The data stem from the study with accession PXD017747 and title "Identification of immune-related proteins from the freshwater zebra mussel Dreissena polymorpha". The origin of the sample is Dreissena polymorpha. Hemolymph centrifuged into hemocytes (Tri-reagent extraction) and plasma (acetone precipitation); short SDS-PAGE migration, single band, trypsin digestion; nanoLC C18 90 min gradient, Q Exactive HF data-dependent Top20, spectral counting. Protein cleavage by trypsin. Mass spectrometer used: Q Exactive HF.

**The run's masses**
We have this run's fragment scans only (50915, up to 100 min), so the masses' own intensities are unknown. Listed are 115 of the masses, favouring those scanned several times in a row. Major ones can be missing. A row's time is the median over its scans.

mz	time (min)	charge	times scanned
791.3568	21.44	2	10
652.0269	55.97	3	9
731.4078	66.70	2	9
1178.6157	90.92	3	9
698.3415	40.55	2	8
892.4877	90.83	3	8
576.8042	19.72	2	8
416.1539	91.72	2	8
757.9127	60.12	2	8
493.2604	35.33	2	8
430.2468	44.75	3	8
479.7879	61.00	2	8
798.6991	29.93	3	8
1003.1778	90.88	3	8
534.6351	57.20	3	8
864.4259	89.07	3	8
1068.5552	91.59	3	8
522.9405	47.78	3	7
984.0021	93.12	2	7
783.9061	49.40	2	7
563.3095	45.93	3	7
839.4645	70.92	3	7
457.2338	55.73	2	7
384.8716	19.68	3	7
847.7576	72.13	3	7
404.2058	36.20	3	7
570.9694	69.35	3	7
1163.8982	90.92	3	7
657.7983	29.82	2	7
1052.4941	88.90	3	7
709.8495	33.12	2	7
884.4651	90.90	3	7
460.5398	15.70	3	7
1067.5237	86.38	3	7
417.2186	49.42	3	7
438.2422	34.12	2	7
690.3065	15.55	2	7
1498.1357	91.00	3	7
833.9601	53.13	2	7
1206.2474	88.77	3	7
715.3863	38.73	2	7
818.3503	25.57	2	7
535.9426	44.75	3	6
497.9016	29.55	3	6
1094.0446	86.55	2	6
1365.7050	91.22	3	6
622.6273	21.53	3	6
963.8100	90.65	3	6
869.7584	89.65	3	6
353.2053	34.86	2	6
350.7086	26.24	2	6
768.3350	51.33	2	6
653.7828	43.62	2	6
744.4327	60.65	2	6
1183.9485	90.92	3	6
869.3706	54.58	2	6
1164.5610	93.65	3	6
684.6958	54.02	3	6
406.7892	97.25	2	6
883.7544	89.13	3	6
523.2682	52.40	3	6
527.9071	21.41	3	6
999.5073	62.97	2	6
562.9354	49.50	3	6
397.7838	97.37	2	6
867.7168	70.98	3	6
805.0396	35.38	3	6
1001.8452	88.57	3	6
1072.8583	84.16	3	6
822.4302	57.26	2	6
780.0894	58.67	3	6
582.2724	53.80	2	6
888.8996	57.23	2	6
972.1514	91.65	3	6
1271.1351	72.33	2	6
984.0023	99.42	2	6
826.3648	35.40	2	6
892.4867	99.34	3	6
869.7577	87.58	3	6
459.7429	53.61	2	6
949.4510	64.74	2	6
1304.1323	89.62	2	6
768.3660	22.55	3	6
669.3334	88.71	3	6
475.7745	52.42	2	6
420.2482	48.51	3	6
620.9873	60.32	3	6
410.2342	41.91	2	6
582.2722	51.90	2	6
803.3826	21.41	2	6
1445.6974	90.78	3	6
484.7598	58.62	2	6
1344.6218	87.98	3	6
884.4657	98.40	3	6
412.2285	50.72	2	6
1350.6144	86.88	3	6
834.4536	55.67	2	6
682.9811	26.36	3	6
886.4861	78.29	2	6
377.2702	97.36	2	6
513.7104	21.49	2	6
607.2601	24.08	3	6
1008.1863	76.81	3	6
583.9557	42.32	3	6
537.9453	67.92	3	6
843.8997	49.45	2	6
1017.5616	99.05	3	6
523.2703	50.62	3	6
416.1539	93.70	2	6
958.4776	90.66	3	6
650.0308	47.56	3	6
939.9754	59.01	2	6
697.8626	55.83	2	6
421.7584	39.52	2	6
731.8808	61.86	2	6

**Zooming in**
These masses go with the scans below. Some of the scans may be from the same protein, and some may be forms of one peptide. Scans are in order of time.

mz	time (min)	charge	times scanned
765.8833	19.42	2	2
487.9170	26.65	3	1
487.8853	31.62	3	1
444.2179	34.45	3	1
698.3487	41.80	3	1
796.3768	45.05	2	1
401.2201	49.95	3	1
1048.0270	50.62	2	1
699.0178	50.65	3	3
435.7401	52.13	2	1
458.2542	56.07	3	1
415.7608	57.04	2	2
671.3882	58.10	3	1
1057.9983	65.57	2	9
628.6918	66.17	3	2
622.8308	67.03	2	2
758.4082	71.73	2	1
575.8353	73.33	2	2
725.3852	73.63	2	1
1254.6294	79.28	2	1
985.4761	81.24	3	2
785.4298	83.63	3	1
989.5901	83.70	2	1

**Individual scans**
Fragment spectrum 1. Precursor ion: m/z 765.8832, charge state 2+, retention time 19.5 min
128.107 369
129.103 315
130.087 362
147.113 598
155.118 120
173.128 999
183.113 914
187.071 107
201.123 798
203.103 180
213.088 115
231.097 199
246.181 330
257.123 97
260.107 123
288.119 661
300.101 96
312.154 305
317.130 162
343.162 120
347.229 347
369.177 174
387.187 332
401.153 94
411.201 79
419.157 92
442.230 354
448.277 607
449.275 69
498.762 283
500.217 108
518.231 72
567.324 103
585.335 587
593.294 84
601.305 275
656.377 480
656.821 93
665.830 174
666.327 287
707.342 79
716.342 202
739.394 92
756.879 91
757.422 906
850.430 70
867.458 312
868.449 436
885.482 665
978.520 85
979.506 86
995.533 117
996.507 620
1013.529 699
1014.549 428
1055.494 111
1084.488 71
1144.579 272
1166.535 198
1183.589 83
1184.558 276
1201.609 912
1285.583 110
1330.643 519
Candidates:
#1 VTEGMQQTAHTTVK [0.99]
Source protein: Vitellogenin domain-containing protein (DPMN_192633, A0A9D4BFA6)
Ions assigned: 129.103 -> y_1-H2O, 130.087 -> y_1-NH3, 147.113 -> y_1, 173.128 -> a_2, 183.113 -> b_2-H2O, 187.071 -> internal EG, 201.123 -> b_2, 203.103 -> internal TT, 213.088 -> internal TE-H2O, 231.097 -> internal TE, 246.181 -> y_2, 257.123 -> internal QQ, 260.107 -> internal MQ, 288.119 -> internal TEG, 312.154 -> b_3-H2O, 317.130 -> internal GMQ, 347.229 -> y_3, 369.177 -> b_4-H2O, 387.187 -> b_4, 411.201 -> internal TAHT, 419.157 -> internal TEGM, 448.277 -> y_4, 498.762 -> y_9-NH3++, 500.217 -> b_5-H2O, 518.231 -> b_5, 567.324 -> y_5-H2O, 585.335 -> y_5, 601.305 -> y_11++, 656.377 -> y_6, 656.821 -> y_12-H2O++, 665.830 -> y_12++, 707.342 -> y_13-H2O++, 716.342 -> y_13++, 756.879 -> precursor-H2O++, 757.422 -> y_7, 867.458 -> y_8-H2O, 868.449 -> y_8-NH3, 885.482 -> y_8, 995.533 -> y_9-H2O, 996.507 -> y_9-NH3, 1013.529 -> y_9, 1144.579 -> y_10, 1166.535 -> b_11-H2O, 1183.589 -> y_11-H2O, 1201.609 -> y_11, 1285.583 -> b_12, 1330.643 -> y_12

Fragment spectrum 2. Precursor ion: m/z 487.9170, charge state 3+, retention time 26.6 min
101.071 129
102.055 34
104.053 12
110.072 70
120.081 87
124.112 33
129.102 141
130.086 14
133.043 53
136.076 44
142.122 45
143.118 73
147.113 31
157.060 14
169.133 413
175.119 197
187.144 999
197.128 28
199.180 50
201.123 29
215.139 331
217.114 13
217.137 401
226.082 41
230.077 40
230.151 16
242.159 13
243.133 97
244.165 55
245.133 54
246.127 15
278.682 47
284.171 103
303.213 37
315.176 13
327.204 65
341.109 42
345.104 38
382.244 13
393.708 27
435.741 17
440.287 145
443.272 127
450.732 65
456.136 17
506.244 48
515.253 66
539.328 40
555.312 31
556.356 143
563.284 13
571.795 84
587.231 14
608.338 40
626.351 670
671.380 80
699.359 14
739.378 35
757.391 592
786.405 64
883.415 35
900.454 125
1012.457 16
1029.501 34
Candidates:
#1 KKVAEN[+0.9840]DWLSDR [0.35]
Source protein: Uncharacterized protein (DPMN_124921, A0A9D4GUF5), if the peptide is right
Ions assigned: 102.055 -> imm E, 129.102 -> b_2++, 175.119 -> y_1, 278.682 -> b_5++, 393.708 -> b_7++, 539.328 -> b_5-NH3, 556.356 -> b_5, 671.380 -> b_6, 786.405 -> b_7

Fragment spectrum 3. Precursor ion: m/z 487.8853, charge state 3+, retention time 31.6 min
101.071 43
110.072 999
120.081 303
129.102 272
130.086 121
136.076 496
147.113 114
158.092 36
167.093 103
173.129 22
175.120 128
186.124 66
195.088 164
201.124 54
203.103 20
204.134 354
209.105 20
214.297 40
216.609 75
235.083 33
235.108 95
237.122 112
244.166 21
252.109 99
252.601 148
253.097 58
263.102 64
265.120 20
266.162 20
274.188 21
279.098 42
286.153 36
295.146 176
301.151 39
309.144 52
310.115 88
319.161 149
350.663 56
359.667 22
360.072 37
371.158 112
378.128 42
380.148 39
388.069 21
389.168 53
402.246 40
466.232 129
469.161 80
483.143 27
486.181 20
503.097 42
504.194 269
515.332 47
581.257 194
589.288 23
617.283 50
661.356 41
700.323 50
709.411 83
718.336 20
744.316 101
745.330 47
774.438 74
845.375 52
Candidates:
#1 GH[+57.0215]HDITYDFDGK [0.65]
Source protein: Vitellogenin domain-containing protein (DPMN_192633, A0A9D4BFA6), if the peptide is right
Ions assigned: 110.072 -> imm H, 120.081 -> imm F, 129.102 -> y_1-H2O, 130.086 -> y_1-NH3, 136.076 -> imm Y, 147.113 -> y_1, 186.124 -> y_2-H2O, 195.088 -> b_3++, 204.134 -> y_2, 235.108 -> internal DF-CO, 237.122 -> internal TY-CO, 252.109 -> b_2, 252.601 -> b_4++, 263.102 -> internal DF, 265.120 -> internal TY, 279.098 -> internal YD, 301.151 -> y_3-H2O, 309.144 -> b_5++, 319.161 -> y_3, 350.663 -> b_6-H2O++, 359.667 -> b_6++, 371.158 -> b_3-H2O, 378.128 -> internal DFD, 380.148 -> internal TYD, 389.168 -> b_3, 466.232 -> y_4, 486.181 -> b_4-H2O, 504.194 -> b_4, 581.257 -> y_5, 589.288 -> a_5, 617.283 -> b_5, 700.323 -> b_6-H2O, 744.316 -> y_6, 845.375 -> y_7

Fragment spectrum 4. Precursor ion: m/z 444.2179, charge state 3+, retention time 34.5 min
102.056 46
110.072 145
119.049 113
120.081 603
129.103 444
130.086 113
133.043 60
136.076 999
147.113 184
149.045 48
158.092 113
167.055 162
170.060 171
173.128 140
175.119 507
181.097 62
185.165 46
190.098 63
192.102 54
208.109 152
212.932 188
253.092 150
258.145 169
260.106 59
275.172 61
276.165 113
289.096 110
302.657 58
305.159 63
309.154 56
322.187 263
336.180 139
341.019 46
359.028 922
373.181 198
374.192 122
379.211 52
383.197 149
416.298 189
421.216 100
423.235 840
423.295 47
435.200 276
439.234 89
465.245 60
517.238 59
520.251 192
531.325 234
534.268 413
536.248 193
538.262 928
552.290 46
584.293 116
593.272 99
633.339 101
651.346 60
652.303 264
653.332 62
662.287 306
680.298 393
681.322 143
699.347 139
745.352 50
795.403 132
Candidates:
#1 YTRDGSLDTFR [0.99]
Source protein: Vitellogenin domain-containing protein (DPMN_192633, A0A9D4BFA6)
Ions assigned: 120.081 -> imm F, 136.076 -> imm Y, 158.092 -> y_1-NH3, 175.119 -> y_1, 258.145 -> internal GSL, 305.159 -> y_2-NH3, 322.187 -> y_2, 373.181 -> internal TRD, 421.216 -> b_3, 423.235 -> y_3, 520.251 -> y_4-H2O, 536.248 -> b_4, 538.262 -> y_4, 584.293 -> y_10++, 593.272 -> b_5, 633.339 -> y_5-H2O, 651.346 -> y_5, 652.303 -> a_6, 662.287 -> b_6-H2O, 680.298 -> b_6, 795.403 -> y_7

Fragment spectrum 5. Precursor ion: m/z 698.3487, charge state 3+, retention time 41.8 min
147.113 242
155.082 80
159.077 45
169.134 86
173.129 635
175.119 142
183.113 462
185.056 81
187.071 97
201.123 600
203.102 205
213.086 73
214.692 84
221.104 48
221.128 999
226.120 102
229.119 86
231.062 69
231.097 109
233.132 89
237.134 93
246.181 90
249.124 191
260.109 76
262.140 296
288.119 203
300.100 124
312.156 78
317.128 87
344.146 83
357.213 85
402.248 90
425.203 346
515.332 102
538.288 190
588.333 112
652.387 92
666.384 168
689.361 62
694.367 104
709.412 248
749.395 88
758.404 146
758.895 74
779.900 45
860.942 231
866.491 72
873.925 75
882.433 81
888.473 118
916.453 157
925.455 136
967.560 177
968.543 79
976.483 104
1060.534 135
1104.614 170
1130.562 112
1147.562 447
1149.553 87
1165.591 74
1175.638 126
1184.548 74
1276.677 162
Candidates:
#1 [+43.0058]-VTEGMQQTAHTTVKLYDK [0.45]
Source protein: Vitellogenin domain-containing protein (DPMN_192633, A0A9D4BFA6), if the peptide is right
Ions assigned: 147.113 -> y_1, 226.120 -> b_2-H2O, 262.140 -> y_2, 288.119 -> internal TEG, 317.128 -> internal GMQ, 425.203 -> y_3, 538.288 -> y_4, 588.333 -> y_10++, 666.384 -> y_5, 694.367 -> y_12-NH3++, 758.404 -> y_13-NH3++, 860.942 -> y_15++, 866.491 -> y_7, 916.453 -> b_16++, 925.455 -> y_16++, 967.560 -> y_8, 1104.614 -> y_9, 1175.638 -> y_10, 1276.677 -> y_11

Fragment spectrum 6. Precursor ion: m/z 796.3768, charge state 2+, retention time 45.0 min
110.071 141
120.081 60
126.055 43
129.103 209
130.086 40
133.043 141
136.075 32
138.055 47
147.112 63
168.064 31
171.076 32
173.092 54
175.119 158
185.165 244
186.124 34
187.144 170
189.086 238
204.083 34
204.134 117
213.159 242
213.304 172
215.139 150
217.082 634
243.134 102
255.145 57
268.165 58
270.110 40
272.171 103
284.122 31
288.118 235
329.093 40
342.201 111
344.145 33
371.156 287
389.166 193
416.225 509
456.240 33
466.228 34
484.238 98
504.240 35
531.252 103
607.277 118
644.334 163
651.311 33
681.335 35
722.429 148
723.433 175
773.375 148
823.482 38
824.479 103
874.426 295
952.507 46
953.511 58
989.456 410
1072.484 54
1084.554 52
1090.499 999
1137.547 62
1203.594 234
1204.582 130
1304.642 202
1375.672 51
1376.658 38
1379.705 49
Candidates:
#1 SEATLTDTELDGSPR [0.99]
Source protein: Vitellogenin domain-containing protein (DPMN_192633, A0A9D4BFA6)
Ions assigned: 173.092 -> internal AT, 175.119 -> y_1, 187.144 -> internal TL-CO, 189.086 -> a_2, 215.139 -> internal TL, 217.082 -> b_2, 243.134 -> internal EL, 255.145 -> y_2-NH3, 270.110 -> b_3-H2O, 272.171 -> y_2, 288.118 -> b_3, 371.156 -> b_4-H2O, 389.166 -> b_4, 416.225 -> y_4, 484.238 -> b_5-H2O, 531.252 -> y_5, 644.334 -> y_6, 773.375 -> y_7, 874.426 -> y_8, 989.456 -> y_9, 1072.484 -> y_10-H2O, 1090.499 -> y_10, 1203.594 -> y_11, 1304.642 -> y_12, 1375.672 -> y_13

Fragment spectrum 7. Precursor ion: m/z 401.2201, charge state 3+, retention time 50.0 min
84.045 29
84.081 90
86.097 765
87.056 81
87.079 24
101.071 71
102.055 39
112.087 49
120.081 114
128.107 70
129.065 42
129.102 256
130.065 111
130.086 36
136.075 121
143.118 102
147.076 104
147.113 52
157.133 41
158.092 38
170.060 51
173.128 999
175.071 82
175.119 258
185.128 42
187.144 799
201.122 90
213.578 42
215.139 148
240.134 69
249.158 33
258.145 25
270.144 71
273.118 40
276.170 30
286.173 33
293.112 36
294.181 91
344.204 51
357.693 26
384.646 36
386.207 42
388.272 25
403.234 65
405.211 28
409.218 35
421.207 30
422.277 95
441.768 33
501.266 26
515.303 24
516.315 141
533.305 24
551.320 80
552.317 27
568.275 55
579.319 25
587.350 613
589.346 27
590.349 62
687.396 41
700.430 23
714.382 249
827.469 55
Candidates:
#1 SLSSIYEKFK [0.99]
Source protein: Vitellogenin domain-containing protein (DPMN_192633, A0A9D4BFA6)
Ions assigned: 84.045 -> imm E-H2O, 84.081 -> imm K-NH3, 86.097 -> imm L/I, 102.055 -> imm E, 120.081 -> imm F, 129.102 -> y_1-H2O, 130.086 -> y_1-NH3, 136.075 -> imm Y, 147.076 -> internal SS-CO, 147.113 -> y_1, 173.128 -> a_2, 175.071 -> internal SS, 201.122 -> b_2, 240.134 -> internal EK-H2O, 258.145 -> internal EK, 270.144 -> b_3-H2O, 276.170 -> y_2-H2O, 293.112 -> internal YE, 294.181 -> y_2, 357.693 -> y_5++, 405.211 -> internal EKF, 421.207 -> internal YEK, 422.277 -> y_3, 501.266 -> y_8++, 533.305 -> y_4-H2O, 551.320 -> y_4, 568.275 -> internal YEKF, 714.382 -> y_5, 827.469 -> y_6

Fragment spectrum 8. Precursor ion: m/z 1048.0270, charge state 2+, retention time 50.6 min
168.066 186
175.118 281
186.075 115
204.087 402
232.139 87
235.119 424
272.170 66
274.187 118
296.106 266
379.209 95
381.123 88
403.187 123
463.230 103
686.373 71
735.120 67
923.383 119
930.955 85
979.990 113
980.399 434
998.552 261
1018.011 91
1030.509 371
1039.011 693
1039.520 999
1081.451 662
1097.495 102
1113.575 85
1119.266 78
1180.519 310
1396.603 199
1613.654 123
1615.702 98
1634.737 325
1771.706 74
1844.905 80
Candidates:
#1 HPWNAGYRDNVVHAVFGR [0.90]
Source protein: Vitellogenin domain-containing protein (DPMN_192633, A0A9D4BFA6)
Ions assigned: 175.118 -> y_1, 232.139 -> y_2, 235.119 -> b_2, 379.209 -> y_3, 403.187 -> b_3-H2O, 686.373 -> y_6, 930.955 -> y_16++, 998.552 -> y_9, 1039.011 -> precursor-H2O++, 1039.520 -> precursor-NH3++, 1097.495 -> b_9, 1113.575 -> y_10

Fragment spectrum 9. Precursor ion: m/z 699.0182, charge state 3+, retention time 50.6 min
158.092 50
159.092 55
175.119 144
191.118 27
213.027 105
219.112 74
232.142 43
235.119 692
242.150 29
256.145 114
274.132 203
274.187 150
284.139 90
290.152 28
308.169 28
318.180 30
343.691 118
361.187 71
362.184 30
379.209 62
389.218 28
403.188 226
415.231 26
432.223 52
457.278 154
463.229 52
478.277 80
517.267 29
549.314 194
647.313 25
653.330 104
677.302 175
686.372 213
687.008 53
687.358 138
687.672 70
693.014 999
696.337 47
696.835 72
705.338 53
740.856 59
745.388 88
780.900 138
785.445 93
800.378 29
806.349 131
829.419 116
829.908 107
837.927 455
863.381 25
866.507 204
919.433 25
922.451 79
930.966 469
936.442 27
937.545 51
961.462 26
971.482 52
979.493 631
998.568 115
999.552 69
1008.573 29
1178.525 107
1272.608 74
Same neutral mass as scan 8, in a different charge state and at about the same time. The peaks in common include that scan's b_2, y_1, y_2, y_3, y_6 and y_16++.
Candidates:
#1 HPWNAGYRDNVVHAVFGR [0.99]
Source protein: Vitellogenin domain-containing protein (DPMN_192633, A0A9D4BFA6)
Ions assigned: 158.092 -> y_1-NH3, 159.092 -> imm W, 175.119 -> y_1, 232.142 -> y_2, 235.119 -> b_2, 256.145 -> internal PW-CO, 284.139 -> internal PW, 318.180 -> internal AVF, 343.691 -> y_6++, 362.184 -> y_3-NH3, 379.209 -> y_3, 403.188 -> b_3-H2O, 478.277 -> y_4, 549.314 -> y_5, 653.330 -> y_17+++, 686.372 -> y_6, 693.014 -> precursor-H2O+++, 696.337 -> b_12-H2O++, 696.835 -> b_12-H2O++ isotope, 705.338 -> b_12++, 745.388 -> y_13++, 780.900 -> y_14++, 785.445 -> y_7, 800.378 -> b_14-H2O++, 829.419 -> y_15-NH3++, 837.927 -> y_15++, 922.451 -> y_16-NH3++, 930.966 -> y_16++, 979.493 -> y_17++

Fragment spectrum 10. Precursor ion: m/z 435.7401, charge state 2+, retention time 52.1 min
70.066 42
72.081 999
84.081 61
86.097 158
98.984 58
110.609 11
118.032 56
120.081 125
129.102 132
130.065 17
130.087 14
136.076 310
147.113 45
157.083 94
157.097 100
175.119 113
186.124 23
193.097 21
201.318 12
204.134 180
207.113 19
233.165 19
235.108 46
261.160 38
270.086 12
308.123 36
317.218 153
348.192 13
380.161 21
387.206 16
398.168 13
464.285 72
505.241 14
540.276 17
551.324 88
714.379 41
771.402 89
Candidates:
#1 VGYSFLGK [0.99]
Source protein: NADP-dependent oxidoreductase domain-containing protein (DPMN_070776, A0A9D4BVX2)
Ions assigned: 72.081 -> imm V, 84.081 -> imm K-NH3, 86.097 -> imm L/I, 120.081 -> imm F, 129.102 -> a_2, 130.087 -> y_1-NH3, 136.076 -> imm Y, 147.113 -> y_1, 157.097 -> b_2, 186.124 -> y_2-H2O, 204.134 -> y_2, 207.113 -> internal SF-CO, 233.165 -> internal FL-CO, 235.108 -> internal SF, 261.160 -> internal FL, 308.123 -> internal GYS, 317.218 -> y_3, 348.192 -> internal SFL, 380.161 -> internal YSF-H2O, 398.168 -> internal YSF, 464.285 -> y_4, 551.324 -> y_5, 714.379 -> y_6, 771.402 -> y_7

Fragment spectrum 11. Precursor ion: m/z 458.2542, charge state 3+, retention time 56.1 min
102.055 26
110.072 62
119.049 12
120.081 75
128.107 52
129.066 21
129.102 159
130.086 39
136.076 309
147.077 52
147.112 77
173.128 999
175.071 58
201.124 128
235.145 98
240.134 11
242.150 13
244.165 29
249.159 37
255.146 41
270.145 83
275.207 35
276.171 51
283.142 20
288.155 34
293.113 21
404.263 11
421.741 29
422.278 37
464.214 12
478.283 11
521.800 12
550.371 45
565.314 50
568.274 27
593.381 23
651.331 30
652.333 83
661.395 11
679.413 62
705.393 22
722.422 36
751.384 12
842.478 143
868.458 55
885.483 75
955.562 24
Candidates: no peptide assigned

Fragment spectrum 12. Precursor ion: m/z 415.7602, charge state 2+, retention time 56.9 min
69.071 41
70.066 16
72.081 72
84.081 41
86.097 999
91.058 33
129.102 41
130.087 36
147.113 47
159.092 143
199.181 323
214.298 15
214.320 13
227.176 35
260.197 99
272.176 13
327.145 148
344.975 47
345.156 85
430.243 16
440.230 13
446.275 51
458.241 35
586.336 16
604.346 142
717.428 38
Candidates:
#1 IIGTWLK [0.98]
Source protein: NADP-dependent oxidoreductase domain-containing protein (DPMN_070776, A0A9D4BVX2)
Ions assigned: 84.081 -> imm K-NH3, 86.097 -> imm L/I, 129.102 -> y_1-H2O, 130.087 -> y_1-NH3, 147.113 -> y_1, 159.092 -> imm W, 199.181 -> a_2, 227.176 -> b_2, 260.197 -> y_2, 327.145 -> internal GTW-H2O, 345.156 -> internal GTW, 446.275 -> y_3, 458.241 -> internal IGTW, 586.336 -> y_5-H2O, 604.346 -> y_5, 717.428 -> y_6

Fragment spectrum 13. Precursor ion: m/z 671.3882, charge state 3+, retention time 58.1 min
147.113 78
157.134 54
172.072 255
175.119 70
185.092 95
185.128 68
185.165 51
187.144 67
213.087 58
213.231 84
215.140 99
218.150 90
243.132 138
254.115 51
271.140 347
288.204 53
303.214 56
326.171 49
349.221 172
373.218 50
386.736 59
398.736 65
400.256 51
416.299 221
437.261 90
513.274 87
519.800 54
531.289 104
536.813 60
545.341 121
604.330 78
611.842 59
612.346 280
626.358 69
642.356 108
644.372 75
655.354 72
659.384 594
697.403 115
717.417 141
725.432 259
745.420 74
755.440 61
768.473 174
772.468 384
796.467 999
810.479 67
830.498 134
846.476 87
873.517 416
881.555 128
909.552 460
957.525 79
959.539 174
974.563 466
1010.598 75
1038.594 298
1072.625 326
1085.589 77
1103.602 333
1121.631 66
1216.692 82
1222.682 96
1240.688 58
Candidates:
#1 VLRNELALETTLNEIRK [0.99]
Source protein: Uncharacterized protein (DPMN_133661, A0A9D4FUR4)
Ions assigned: 147.113 -> y_1, 157.134 -> internal LA-CO, 185.128 -> internal LA, 185.165 -> a_2, 187.144 -> internal TL-CO, 215.140 -> internal TL, 243.132 -> internal EL, 303.214 -> y_2, 386.736 -> y_6++, 398.736 -> b_7++, 416.299 -> y_3, 437.261 -> y_7++, 513.274 -> internal LRNE, 519.800 -> b_9++, 545.341 -> y_4, 611.842 -> b_11-H2O++, 612.346 -> b_5, 642.356 -> y_5-NH3, 644.372 -> y_11++, 659.384 -> y_5, 725.432 -> b_6, 755.440 -> y_6-NH3, 768.473 -> a_7, 772.468 -> y_6, 796.467 -> b_7, 846.476 -> b_15-H2O++, 873.517 -> y_7, 881.555 -> a_8, 909.552 -> b_8, 974.563 -> y_8, 1010.598 -> a_9, 1038.594 -> b_9, 1085.589 -> y_9-H2O, 1103.602 -> y_9, 1121.631 -> b_10-H2O, 1216.692 -> y_10, 1222.682 -> b_11-H2O, 1240.688 -> b_11
Likely co-fragmented peptide: NGVLEIIKEEAK (2+), giving 172.072 -> b_2, 218.150 -> y_2, 271.140 -> b_3, 604.330 -> y_5, 717.417 -> y_6, 830.498 -> y_7, 959.539 -> y_8, 1072.625 -> y_9

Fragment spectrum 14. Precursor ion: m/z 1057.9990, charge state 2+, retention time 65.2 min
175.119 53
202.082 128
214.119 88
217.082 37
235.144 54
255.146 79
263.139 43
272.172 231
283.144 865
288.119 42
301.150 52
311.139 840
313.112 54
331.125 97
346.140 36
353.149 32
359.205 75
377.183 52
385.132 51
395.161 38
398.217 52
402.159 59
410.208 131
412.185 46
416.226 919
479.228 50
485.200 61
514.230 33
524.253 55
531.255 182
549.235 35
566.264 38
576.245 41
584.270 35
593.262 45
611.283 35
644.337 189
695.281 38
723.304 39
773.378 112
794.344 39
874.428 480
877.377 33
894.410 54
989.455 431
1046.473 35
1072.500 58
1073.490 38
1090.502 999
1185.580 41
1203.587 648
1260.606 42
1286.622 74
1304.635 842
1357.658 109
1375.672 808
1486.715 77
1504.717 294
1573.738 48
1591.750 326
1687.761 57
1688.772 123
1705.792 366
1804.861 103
Compared with scan 6, this peptide measures about 523.24 Da heavier. Shared peaks include scan 6's y_6, y_7, y_8, y_9, y_10, y_11, y_12 and y_13.
Candidates:
#1 FYVNSEATLTDTELDGSPR [0.99]
Source protein: Vitellogenin domain-containing protein (DPMN_192633, A0A9D4BFA6)
Ions assigned: 175.119 -> y_1, 202.082 -> internal NS, 214.119 -> internal VN, 217.082 -> internal SE, 235.144 -> internal YV-CO, 255.146 -> y_2-NH3, 263.139 -> internal YV, 272.172 -> y_2, 283.144 -> a_2, 288.119 -> internal SEA, 301.150 -> internal VNS, 311.139 -> b_2, 313.112 -> internal NSE-H2O, 331.125 -> internal NSE, 359.205 -> y_3, 377.183 -> internal YVN, 398.217 -> y_4-H2O, 410.208 -> b_3, 416.226 -> y_4, 514.230 -> y_5-NH3, 524.253 -> b_4, 531.255 -> y_5, 611.283 -> b_5, 644.337 -> y_6, 723.304 -> b_6-NH3, 773.378 -> y_7, 794.344 -> b_7-NH3, 874.428 -> y_8, 989.455 -> y_9, 1072.500 -> y_10-H2O, 1090.502 -> y_10, 1185.580 -> y_11-H2O, 1203.587 -> y_11, 1286.622 -> y_12-H2O, 1304.635 -> y_12, 1357.658 -> y_13-H2O, 1375.672 -> y_13, 1486.715 -> y_14-H2O, 1504.717 -> y_14, 1573.738 -> y_15-H2O, 1591.750 -> y_15, 1688.772 -> y_16-NH3, 1705.792 -> y_16, 1804.861 -> y_17

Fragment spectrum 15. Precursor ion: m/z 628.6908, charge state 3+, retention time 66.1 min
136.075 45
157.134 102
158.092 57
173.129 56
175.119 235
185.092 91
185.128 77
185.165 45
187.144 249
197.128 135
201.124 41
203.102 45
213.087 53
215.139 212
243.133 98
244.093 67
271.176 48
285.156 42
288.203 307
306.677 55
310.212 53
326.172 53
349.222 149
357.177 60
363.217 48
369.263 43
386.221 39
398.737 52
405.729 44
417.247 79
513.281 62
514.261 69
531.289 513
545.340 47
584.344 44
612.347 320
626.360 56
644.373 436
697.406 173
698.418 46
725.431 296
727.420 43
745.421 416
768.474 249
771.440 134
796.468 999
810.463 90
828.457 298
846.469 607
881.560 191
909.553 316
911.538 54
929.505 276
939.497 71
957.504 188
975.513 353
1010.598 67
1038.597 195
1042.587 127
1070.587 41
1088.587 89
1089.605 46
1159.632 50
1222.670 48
Relative to scan 13, the neutral mass is about 128.09 Da lighter. Shared peaks include scan 13's b_5, b_6, b_7, b_7++, b_8 and b_9. Shifted by that mass: that scan's y_2 to 175.119 (y_1 here), y_3 to 288.203 (y_2 here), y_4 to 417.247 (y_3 here), y_5 to 531.289 (y_4 here), y_6 to 644.373 (y_5 here).
Candidates:
#1 VLRNELALETTLNEIR [0.99]
Source protein: Uncharacterized protein (DPMN_133661, A0A9D4FUR4)
Ions assigned: 157.134 -> internal LA-CO, 158.092 -> y_1-NH3, 175.119 -> y_1, 185.092 -> internal TT-H2O, 185.128 -> internal LA, 185.165 -> a_2, 203.102 -> internal TT, 243.133 -> internal EL, 244.093 -> internal NE, 271.176 -> y_2-NH3, 288.203 -> y_2, 306.677 -> b_5++, 357.177 -> internal NEL, 363.217 -> b_6++, 369.263 -> b_3, 398.737 -> b_7++, 417.247 -> y_3, 513.281 -> y_4-H2O, 514.261 -> y_4-NH3, 531.289 -> y_4, 612.347 -> b_5, 626.360 -> y_5-H2O, 644.373 -> y_5, 725.431 -> b_6, 745.421 -> y_6, 768.474 -> a_7, 796.468 -> b_7, 828.457 -> y_7-H2O, 846.469 -> y_7, 881.560 -> a_8, 909.553 -> b_8, 957.504 -> y_8-H2O, 975.513 -> y_8, 1010.598 -> a_9, 1038.597 -> b_9, 1070.587 -> y_9-H2O, 1088.587 -> y_9, 1159.632 -> y_10, 1222.670 -> b_11-H2O
Likely co-fragmented peptide: ITLTGPESIIGR (2+), giving 215.139 -> b_2, 545.340 -> y_5, 771.440 -> y_7, 929.505 -> y_9, 1042.587 -> y_10

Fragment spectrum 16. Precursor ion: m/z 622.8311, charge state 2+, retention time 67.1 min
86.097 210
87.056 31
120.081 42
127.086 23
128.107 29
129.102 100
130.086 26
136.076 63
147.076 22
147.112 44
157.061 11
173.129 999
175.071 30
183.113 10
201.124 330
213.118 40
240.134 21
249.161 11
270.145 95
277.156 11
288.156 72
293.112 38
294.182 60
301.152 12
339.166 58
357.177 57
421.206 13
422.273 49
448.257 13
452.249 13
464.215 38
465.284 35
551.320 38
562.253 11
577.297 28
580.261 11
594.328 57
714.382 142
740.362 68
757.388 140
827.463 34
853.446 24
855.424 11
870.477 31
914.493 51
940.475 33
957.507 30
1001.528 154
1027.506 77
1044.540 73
Compared with scan 7, the neutral mass is about 43.01 Da heavier. Recurring here: that scan's b_2, y_1 and y_2. Moved by the same mass: that scan's y_3 to 465.284, y_4 to 594.328, y_5 to 757.388, y_6 to 870.477.
Candidates:
#1 SLSSIYEK[+43.0058]FK [0.90]
Source protein: Vitellogenin domain-containing protein (DPMN_192633, A0A9D4BFA6)
Ions assigned: 86.097 -> imm L/I, 120.081 -> imm F, 129.102 -> y_1-H2O, 130.086 -> y_1-NH3, 136.076 -> imm Y, 147.076 -> internal SS-CO, 147.112 -> y_1, 157.061 -> internal SS-H2O, 173.129 -> a_2, 175.071 -> internal SS, 183.113 -> b_2-H2O, 201.124 -> b_2, 270.145 -> b_3-H2O, 277.156 -> y_2-NH3, 288.156 -> b_3, 293.112 -> internal YE, 294.182 -> y_2, 301.152 -> internal EK[+43.0058], 357.177 -> b_4-H2O, 448.257 -> y_3-NH3, 464.215 -> internal YEK[+43.0058], 465.284 -> y_3, 577.297 -> y_4-NH3, 594.328 -> y_4, 740.362 -> y_5-NH3, 757.388 -> y_5, 853.446 -> y_6-NH3, 870.477 -> y_6, 940.475 -> y_7-NH3, 957.507 -> y_7, 1027.506 -> y_8-NH3, 1044.540 -> y_8

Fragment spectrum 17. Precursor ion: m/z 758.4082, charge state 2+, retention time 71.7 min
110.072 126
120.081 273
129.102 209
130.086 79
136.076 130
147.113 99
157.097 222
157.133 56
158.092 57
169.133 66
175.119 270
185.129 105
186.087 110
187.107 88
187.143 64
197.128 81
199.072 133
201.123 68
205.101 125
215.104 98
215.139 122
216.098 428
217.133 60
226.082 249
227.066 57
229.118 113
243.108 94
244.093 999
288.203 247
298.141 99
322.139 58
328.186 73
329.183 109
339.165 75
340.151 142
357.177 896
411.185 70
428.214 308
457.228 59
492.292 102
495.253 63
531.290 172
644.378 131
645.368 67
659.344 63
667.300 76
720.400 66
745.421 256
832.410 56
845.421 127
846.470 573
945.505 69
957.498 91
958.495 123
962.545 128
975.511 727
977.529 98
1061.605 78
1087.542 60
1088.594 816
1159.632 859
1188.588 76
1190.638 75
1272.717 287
Against scan 15, this peptide measures about 368.25 Da lighter. Shared peaks include that scan's y_2, y_4, y_5, y_6, y_7, y_8, y_9 and y_10. Moved by the same mass: that scan's b_5 to 244.093 (b_2 here), b_6 to 357.177 (b_3 here), b_7 to 428.214 (b_4 here).
Candidates:
#1 NELALETTLNEIR [0.99]
Source protein: Uncharacterized protein (DPMN_133661, A0A9D4FUR4)
Ions assigned: 157.133 -> internal LA-CO, 158.092 -> y_1-NH3, 175.119 -> y_1, 185.129 -> internal LA, 187.143 -> internal TL-CO, 197.128 -> internal TL-H2O, 215.139 -> internal TL, 216.098 -> a_2, 226.082 -> b_2-H2O, 227.066 -> b_2-NH3, 244.093 -> b_2, 288.203 -> y_2, 329.183 -> a_3, 339.165 -> b_3-H2O, 340.151 -> b_3-NH3, 357.177 -> b_3, 411.185 -> b_4-NH3, 428.214 -> b_4, 531.290 -> y_4, 644.378 -> y_5, 745.421 -> y_6, 846.470 -> y_7, 957.498 -> y_8-H2O, 975.511 -> y_8, 1088.594 -> y_9, 1159.632 -> y_10, 1272.717 -> y_11
Likely co-fragmented peptide: DVITEIADNQEIR (2+), giving 215.104 -> b_2, 328.186 -> b_3, 659.344 -> y_5, 958.495 -> y_8, 1087.542 -> y_9, 1188.588 -> y_10

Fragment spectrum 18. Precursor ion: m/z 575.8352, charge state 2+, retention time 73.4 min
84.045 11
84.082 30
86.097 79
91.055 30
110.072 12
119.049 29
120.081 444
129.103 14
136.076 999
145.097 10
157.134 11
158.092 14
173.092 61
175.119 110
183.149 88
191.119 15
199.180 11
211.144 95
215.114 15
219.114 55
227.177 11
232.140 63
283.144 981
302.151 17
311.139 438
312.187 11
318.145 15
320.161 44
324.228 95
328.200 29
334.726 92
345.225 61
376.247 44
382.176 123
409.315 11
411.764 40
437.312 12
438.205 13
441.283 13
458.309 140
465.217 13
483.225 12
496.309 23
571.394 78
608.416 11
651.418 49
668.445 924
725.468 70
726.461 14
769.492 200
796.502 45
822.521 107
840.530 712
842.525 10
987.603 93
Candidates:
#1 YFATPILLGR [0.99]
Source protein: Malate dehydrogenase (DPMN_015917, A0A9D4S426)
Ions assigned: 86.097 -> imm L/I, 120.081 -> imm F, 136.076 -> imm Y, 145.097 -> internal AT-CO, 158.092 -> y_1-NH3, 173.092 -> internal AT, 175.119 -> y_1, 183.149 -> internal PI-CO, 191.119 -> internal FA-CO, 199.180 -> internal IL-CO, 211.144 -> internal PI, 215.114 -> y_2-NH3, 219.114 -> internal FA, 227.177 -> internal IL, 232.140 -> y_2, 283.144 -> a_2, 302.151 -> internal FAT-H2O, 311.139 -> b_2, 320.161 -> internal FAT, 324.228 -> internal PIL, 328.200 -> y_3-NH3, 334.726 -> y_6++, 345.225 -> y_3, 376.247 -> y_7-H2O++, 382.176 -> b_3, 411.764 -> y_8-H2O++, 437.312 -> internal PILL, 441.283 -> y_4-NH3, 458.309 -> y_4, 465.217 -> b_4-H2O, 483.225 -> b_4, 571.394 -> y_5, 651.418 -> y_6-NH3, 668.445 -> y_6, 769.492 -> y_7, 822.521 -> y_8-H2O, 840.530 -> y_8, 987.603 -> y_9

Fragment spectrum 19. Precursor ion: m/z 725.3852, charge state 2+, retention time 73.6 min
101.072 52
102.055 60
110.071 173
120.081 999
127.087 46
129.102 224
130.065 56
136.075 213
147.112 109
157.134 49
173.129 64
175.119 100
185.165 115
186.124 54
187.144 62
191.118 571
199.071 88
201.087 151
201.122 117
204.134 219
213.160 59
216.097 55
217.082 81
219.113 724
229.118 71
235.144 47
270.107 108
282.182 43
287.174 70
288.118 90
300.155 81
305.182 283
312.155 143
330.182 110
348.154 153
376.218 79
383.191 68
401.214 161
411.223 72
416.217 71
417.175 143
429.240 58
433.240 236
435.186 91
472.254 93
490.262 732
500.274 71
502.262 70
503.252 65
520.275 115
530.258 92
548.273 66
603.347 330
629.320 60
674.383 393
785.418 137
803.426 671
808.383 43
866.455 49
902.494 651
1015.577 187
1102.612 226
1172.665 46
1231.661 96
Candidates:
#1 FAESLVEAIGGATGK [0.99]
Source protein: Malate dehydrogenase (DPMN_015917, A0A9D4S426)
Ions assigned: 102.055 -> imm E, 120.081 -> imm F, 129.102 -> y_1-H2O, 147.112 -> y_1, 173.129 -> internal SL-CO, 185.165 -> internal LV-CO, 186.124 -> y_2-H2O, 191.118 -> a_2, 199.071 -> internal ES-H2O, 201.087 -> internal AE, 201.122 -> internal SL, 204.134 -> y_2, 213.160 -> internal LV, 217.082 -> internal ES, 219.113 -> b_2, 229.118 -> internal VE, 270.107 -> internal AES-H2O, 287.174 -> y_3-H2O, 288.118 -> internal AES, 300.155 -> internal VEA, 305.182 -> y_3, 348.154 -> b_3, 376.218 -> y_4, 416.217 -> y_5-NH3, 417.175 -> b_4-H2O, 433.240 -> y_5, 435.186 -> b_4, 472.254 -> y_6-H2O, 490.262 -> y_6, 520.275 -> a_5, 530.258 -> b_5-H2O, 548.273 -> b_5, 603.347 -> y_7, 674.383 -> y_8, 785.418 -> y_9-H2O, 803.426 -> y_9, 902.494 -> y_10, 1015.577 -> y_11, 1102.612 -> y_12, 1231.661 -> y_13

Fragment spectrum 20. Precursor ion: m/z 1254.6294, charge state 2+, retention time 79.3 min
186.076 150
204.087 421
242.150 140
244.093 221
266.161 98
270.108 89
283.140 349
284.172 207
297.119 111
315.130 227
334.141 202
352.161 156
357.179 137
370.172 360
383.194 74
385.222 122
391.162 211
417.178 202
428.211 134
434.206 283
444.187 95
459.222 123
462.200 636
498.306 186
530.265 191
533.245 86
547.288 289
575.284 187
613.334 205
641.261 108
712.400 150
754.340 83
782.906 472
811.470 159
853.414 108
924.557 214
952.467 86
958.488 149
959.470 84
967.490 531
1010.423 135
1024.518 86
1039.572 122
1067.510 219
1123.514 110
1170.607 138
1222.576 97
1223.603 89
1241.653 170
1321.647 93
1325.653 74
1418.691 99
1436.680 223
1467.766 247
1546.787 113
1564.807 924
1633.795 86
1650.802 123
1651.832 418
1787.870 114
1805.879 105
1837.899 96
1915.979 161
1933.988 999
Candidates:
#1 FADGAIPGQSPPEAMDIVVDLTHK [0.99]
Source protein: Vitellogenin domain-containing protein (DPMN_192633, A0A9D4BFA6)
Ions assigned: 242.150 -> internal GAI, 244.093 -> internal ADG, 266.161 -> y_2-H2O, 283.140 -> internal PGQ, 284.172 -> y_2, 315.130 -> internal ADGA, 334.141 -> b_3, 357.179 -> internal DGAI, 370.172 -> internal PGQS, 385.222 -> y_3, 391.162 -> b_4, 434.206 -> a_5, 444.187 -> b_5-H2O, 462.200 -> b_5, 498.306 -> y_4, 547.288 -> a_6, 575.284 -> b_6, 613.334 -> y_5, 641.261 -> internal PPEAMD, 712.400 -> y_6, 782.906 -> y_14++, 811.470 -> y_7, 924.557 -> y_8, 958.488 -> y_18-H2O++, 967.490 -> y_18++, 1039.572 -> y_9, 1170.607 -> y_10, 1241.653 -> y_11, 1467.766 -> y_13, 1546.787 -> y_14-H2O, 1564.807 -> y_14, 1651.832 -> y_15, 1915.979 -> y_18-H2O, 1933.988 -> y_18

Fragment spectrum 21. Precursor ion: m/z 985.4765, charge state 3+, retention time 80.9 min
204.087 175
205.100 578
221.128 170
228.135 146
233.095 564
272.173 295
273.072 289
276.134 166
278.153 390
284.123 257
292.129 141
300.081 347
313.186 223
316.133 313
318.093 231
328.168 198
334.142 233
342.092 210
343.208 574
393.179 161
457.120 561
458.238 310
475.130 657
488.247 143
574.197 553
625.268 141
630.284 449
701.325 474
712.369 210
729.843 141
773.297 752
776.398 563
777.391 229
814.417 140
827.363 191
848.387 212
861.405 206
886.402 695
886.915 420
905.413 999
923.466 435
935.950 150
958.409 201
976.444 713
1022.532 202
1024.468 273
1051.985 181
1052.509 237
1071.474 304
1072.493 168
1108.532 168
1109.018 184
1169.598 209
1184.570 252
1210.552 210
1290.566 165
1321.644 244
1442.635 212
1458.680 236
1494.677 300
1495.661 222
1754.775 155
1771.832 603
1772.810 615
Candidates:
#1 TMTFSGLLTMVPTDHHLLMTTTMDMK at M+1 [0.99]
Source protein: Vitellogenin domain-containing protein (DPMN_192633, A0A9D4BFA6)
Ions assigned: 205.100 -> a_2, 233.095 -> b_2, 278.153 -> y_2, 292.129 -> internal FSG, 316.133 -> b_3-H2O, 328.168 -> internal MVP, 334.142 -> b_3, 393.179 -> y_3, 625.268 -> b_6, 729.843 -> y_12++, 827.363 -> y_7, 886.402 -> y_15++, 935.950 -> y_16++, 958.409 -> y_8, 1051.985 -> y_18++, 1071.474 -> y_9, 1108.532 -> y_19++, 1184.570 -> y_10, 1321.644 -> y_11, 1458.680 -> y_12, 1754.775 -> y_15-NH3, 1771.832 -> y_15

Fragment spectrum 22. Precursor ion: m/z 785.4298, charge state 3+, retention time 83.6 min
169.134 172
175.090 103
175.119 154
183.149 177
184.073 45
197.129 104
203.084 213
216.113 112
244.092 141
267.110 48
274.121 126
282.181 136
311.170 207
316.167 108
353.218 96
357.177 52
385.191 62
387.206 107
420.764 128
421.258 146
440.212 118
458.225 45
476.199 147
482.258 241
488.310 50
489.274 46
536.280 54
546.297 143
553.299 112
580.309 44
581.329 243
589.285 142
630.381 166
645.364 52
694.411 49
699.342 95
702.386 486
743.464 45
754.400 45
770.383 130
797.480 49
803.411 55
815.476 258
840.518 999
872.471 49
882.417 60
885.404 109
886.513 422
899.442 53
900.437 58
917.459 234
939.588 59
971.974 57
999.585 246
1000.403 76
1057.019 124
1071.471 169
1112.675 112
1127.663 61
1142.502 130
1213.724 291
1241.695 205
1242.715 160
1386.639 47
Candidates:
#1 AMIC[+57.0215]IITNPVNSTVPIAAEVLK [0.99]
Source protein: Malate dehydrogenase (DPMN_015917, A0A9D4S426)
Ions assigned: 175.090 -> a_2, 203.084 -> b_2, 282.181 -> internal PIA, 311.170 -> internal NPV, 316.167 -> b_3, 353.218 -> internal PIAA, 387.206 -> internal IC[+57.0215]I, 420.764 -> y_8++, 476.199 -> b_4, 482.258 -> internal PIAAE, 488.310 -> y_4, 581.329 -> internal PIAAEV, 589.285 -> b_5, 630.381 -> y_6, 743.464 -> y_7, 803.411 -> b_7, 840.518 -> y_8, 899.442 -> b_8-H2O, 900.437 -> b_8-NH3, 917.459 -> b_8, 939.588 -> y_9, 1127.663 -> y_11, 1241.695 -> y_12
Likely co-fragmented peptide: DAGITLLAIGVGSGIGR (2+), giving 175.119 -> y_1, 244.092 -> b_3, 357.177 -> b_4, 458.225 -> b_5, 489.274 -> y_5, 546.297 -> y_6, 645.364 -> y_7, 702.386 -> y_8, 815.476 -> y_9, 886.513 -> y_10, 1112.675 -> y_12, 1213.724 -> y_13

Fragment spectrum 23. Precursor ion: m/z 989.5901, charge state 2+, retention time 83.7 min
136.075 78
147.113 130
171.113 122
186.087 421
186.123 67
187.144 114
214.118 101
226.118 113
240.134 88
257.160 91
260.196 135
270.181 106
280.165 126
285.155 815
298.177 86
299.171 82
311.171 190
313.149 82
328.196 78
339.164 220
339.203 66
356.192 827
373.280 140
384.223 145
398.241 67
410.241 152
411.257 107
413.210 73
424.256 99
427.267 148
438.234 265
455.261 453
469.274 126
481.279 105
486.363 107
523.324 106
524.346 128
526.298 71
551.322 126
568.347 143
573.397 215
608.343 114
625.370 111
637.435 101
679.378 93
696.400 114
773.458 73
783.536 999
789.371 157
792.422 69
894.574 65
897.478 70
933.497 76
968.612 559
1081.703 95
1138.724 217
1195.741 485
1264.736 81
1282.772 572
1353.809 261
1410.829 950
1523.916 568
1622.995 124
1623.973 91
Candidates:
#1 ANVAVLGASGGIGQPLSLLLK [0.98]
Source protein: Malate dehydrogenase (DPMN_015917, A0A9D4S426)
Ions assigned: 147.113 -> y_1, 171.113 -> internal VA, 186.087 -> b_2, 186.123 -> internal NV-CO, 214.118 -> internal NV, 226.118 -> internal QP, 257.160 -> a_3, 260.196 -> y_2, 270.181 -> internal VAV, 280.165 -> internal PLS-H2O, 285.155 -> b_3, 298.177 -> internal PLS, 299.171 -> internal IGQ, 328.196 -> a_4, 339.164 -> b_4-NH3, 339.203 -> internal QPL, 356.192 -> b_4, 373.280 -> y_3, 384.223 -> internal NVAV, 411.257 -> internal PLSL, 427.267 -> a_5, 438.234 -> b_5-NH3, 455.261 -> b_5, 486.363 -> y_4, 524.346 -> internal PLSLL, 551.322 -> b_6-NH3, 568.347 -> b_6, 573.397 -> y_5, 608.343 -> b_7-NH3, 625.370 -> b_7, 679.378 -> b_8-NH3, 696.400 -> b_8, 783.536 -> y_7, 897.478 -> b_11, 968.612 -> y_9, 1081.703 -> y_10, 1138.724 -> y_11, 1195.741 -> y_12, 1282.772 -> y_13, 1353.809 -> y_14, 1410.829 -> y_15, 1523.916 -> y_16, 1622.995 -> y_17

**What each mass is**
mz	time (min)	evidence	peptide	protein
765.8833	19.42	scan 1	VTEGMQQTAHTTVK	Vitellogenin domain-containing protein (A0A9D4BFA6)
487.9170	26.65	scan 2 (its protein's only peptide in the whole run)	KKVAEN[+0.9840]DWLSDR (only a guess)	Uncharacterized protein (A0A9D4GUF5), if the peptide is right (rests on one peptide)
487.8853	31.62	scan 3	GH[+57.0215]HDITYDFDGK (uncertain)	Vitellogenin domain-containing protein (A0A9D4BFA6), if the peptide is right
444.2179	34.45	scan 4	YTRDGSLDTFR	Vitellogenin domain-containing protein (A0A9D4BFA6)
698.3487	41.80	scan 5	[+43.0058]-VTEGMQQTAHTTVKLYDK (only a guess)	Vitellogenin domain-containing protein (A0A9D4BFA6), if the peptide is right
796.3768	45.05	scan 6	SEATLTDTELDGSPR	Vitellogenin domain-containing protein (A0A9D4BFA6)
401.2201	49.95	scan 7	SLSSIYEKFK	Vitellogenin domain-containing protein (A0A9D4BFA6)
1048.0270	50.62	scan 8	HPWNAGYRDNVVHAVFGR	Vitellogenin domain-containing protein (A0A9D4BFA6)
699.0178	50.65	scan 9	HPWNAGYRDNVVHAVFGR	Vitellogenin domain-containing protein (A0A9D4BFA6)
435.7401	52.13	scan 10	VGYSFLGK	NADP-dependent oxidoreductase domain-containing protein (A0A9D4BVX2)
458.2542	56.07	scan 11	not assigned	-
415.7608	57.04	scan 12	IIGTWLK	NADP-dependent oxidoreductase domain-containing protein (A0A9D4BVX2)
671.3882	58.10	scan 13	VLRNELALETTLNEIRK	Uncharacterized protein (A0A9D4FUR4)
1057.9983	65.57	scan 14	FYVNSEATLTDTELDGSPR	Vitellogenin domain-containing protein (A0A9D4BFA6)
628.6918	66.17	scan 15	VLRNELALETTLNEIR	Uncharacterized protein (A0A9D4FUR4)
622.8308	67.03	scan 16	SLSSIYEK[+43.0058]FK	Vitellogenin domain-containing protein (A0A9D4BFA6)
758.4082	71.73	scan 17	NELALETTLNEIR	Uncharacterized protein (A0A9D4FUR4)
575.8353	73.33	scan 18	YFATPILLGR	Malate dehydrogenase (A0A9D4S426)
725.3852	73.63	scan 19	FAESLVEAIGGATGK	Malate dehydrogenase (A0A9D4S426)
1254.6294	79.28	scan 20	FADGAIPGQSPPEAMDIVVDLTHK	Vitellogenin domain-containing protein (A0A9D4BFA6)
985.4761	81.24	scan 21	TMTFSGLLTMVPTDHHLLMTTTMDMK at M+1	Vitellogenin domain-containing protein (A0A9D4BFA6)
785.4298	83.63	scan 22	AMIC[+57.0215]IITNPVNSTVPIAAEVLK	Malate dehydrogenase (A0A9D4S426)
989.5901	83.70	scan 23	ANVAVLGASGGIGQPLSLLLK	Malate dehydrogenase (A0A9D4S426)

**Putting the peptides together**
- Scans 1, 4, 6, 7, 8, 9, 14, 16, 20 and 21: 8 peptides of Vitellogenin domain-containing protein (DPMN_192633, A0A9D4BFA6). These scans cover residues 1264-1277, 1313-1338, 1379-1388, 1457-1498 and 1505-1534 of its 1555 residues. Scans 3 and 5 may belong here too.
- Scans 10 and 12: 2 peptides of NADP-dependent oxidoreductase domain-containing protein (DPMN_070776, A0A9D4BVX2). These scans cover residues 5-12 and 79-85 of its 374 residues.
- Scans 13, 15 and 17: 3 peptides of Uncharacterized protein (DPMN_133661, A0A9D4FUR4). These scans cover residues 41-57 of its 123 residues.
- Scans 18, 19, 22 and 23: 4 peptides of Malate dehydrogenase (DPMN_015917, A0A9D4S426). These scans cover residues 25-45, 135-156, 258-272 and 287-296 of its 337 residues.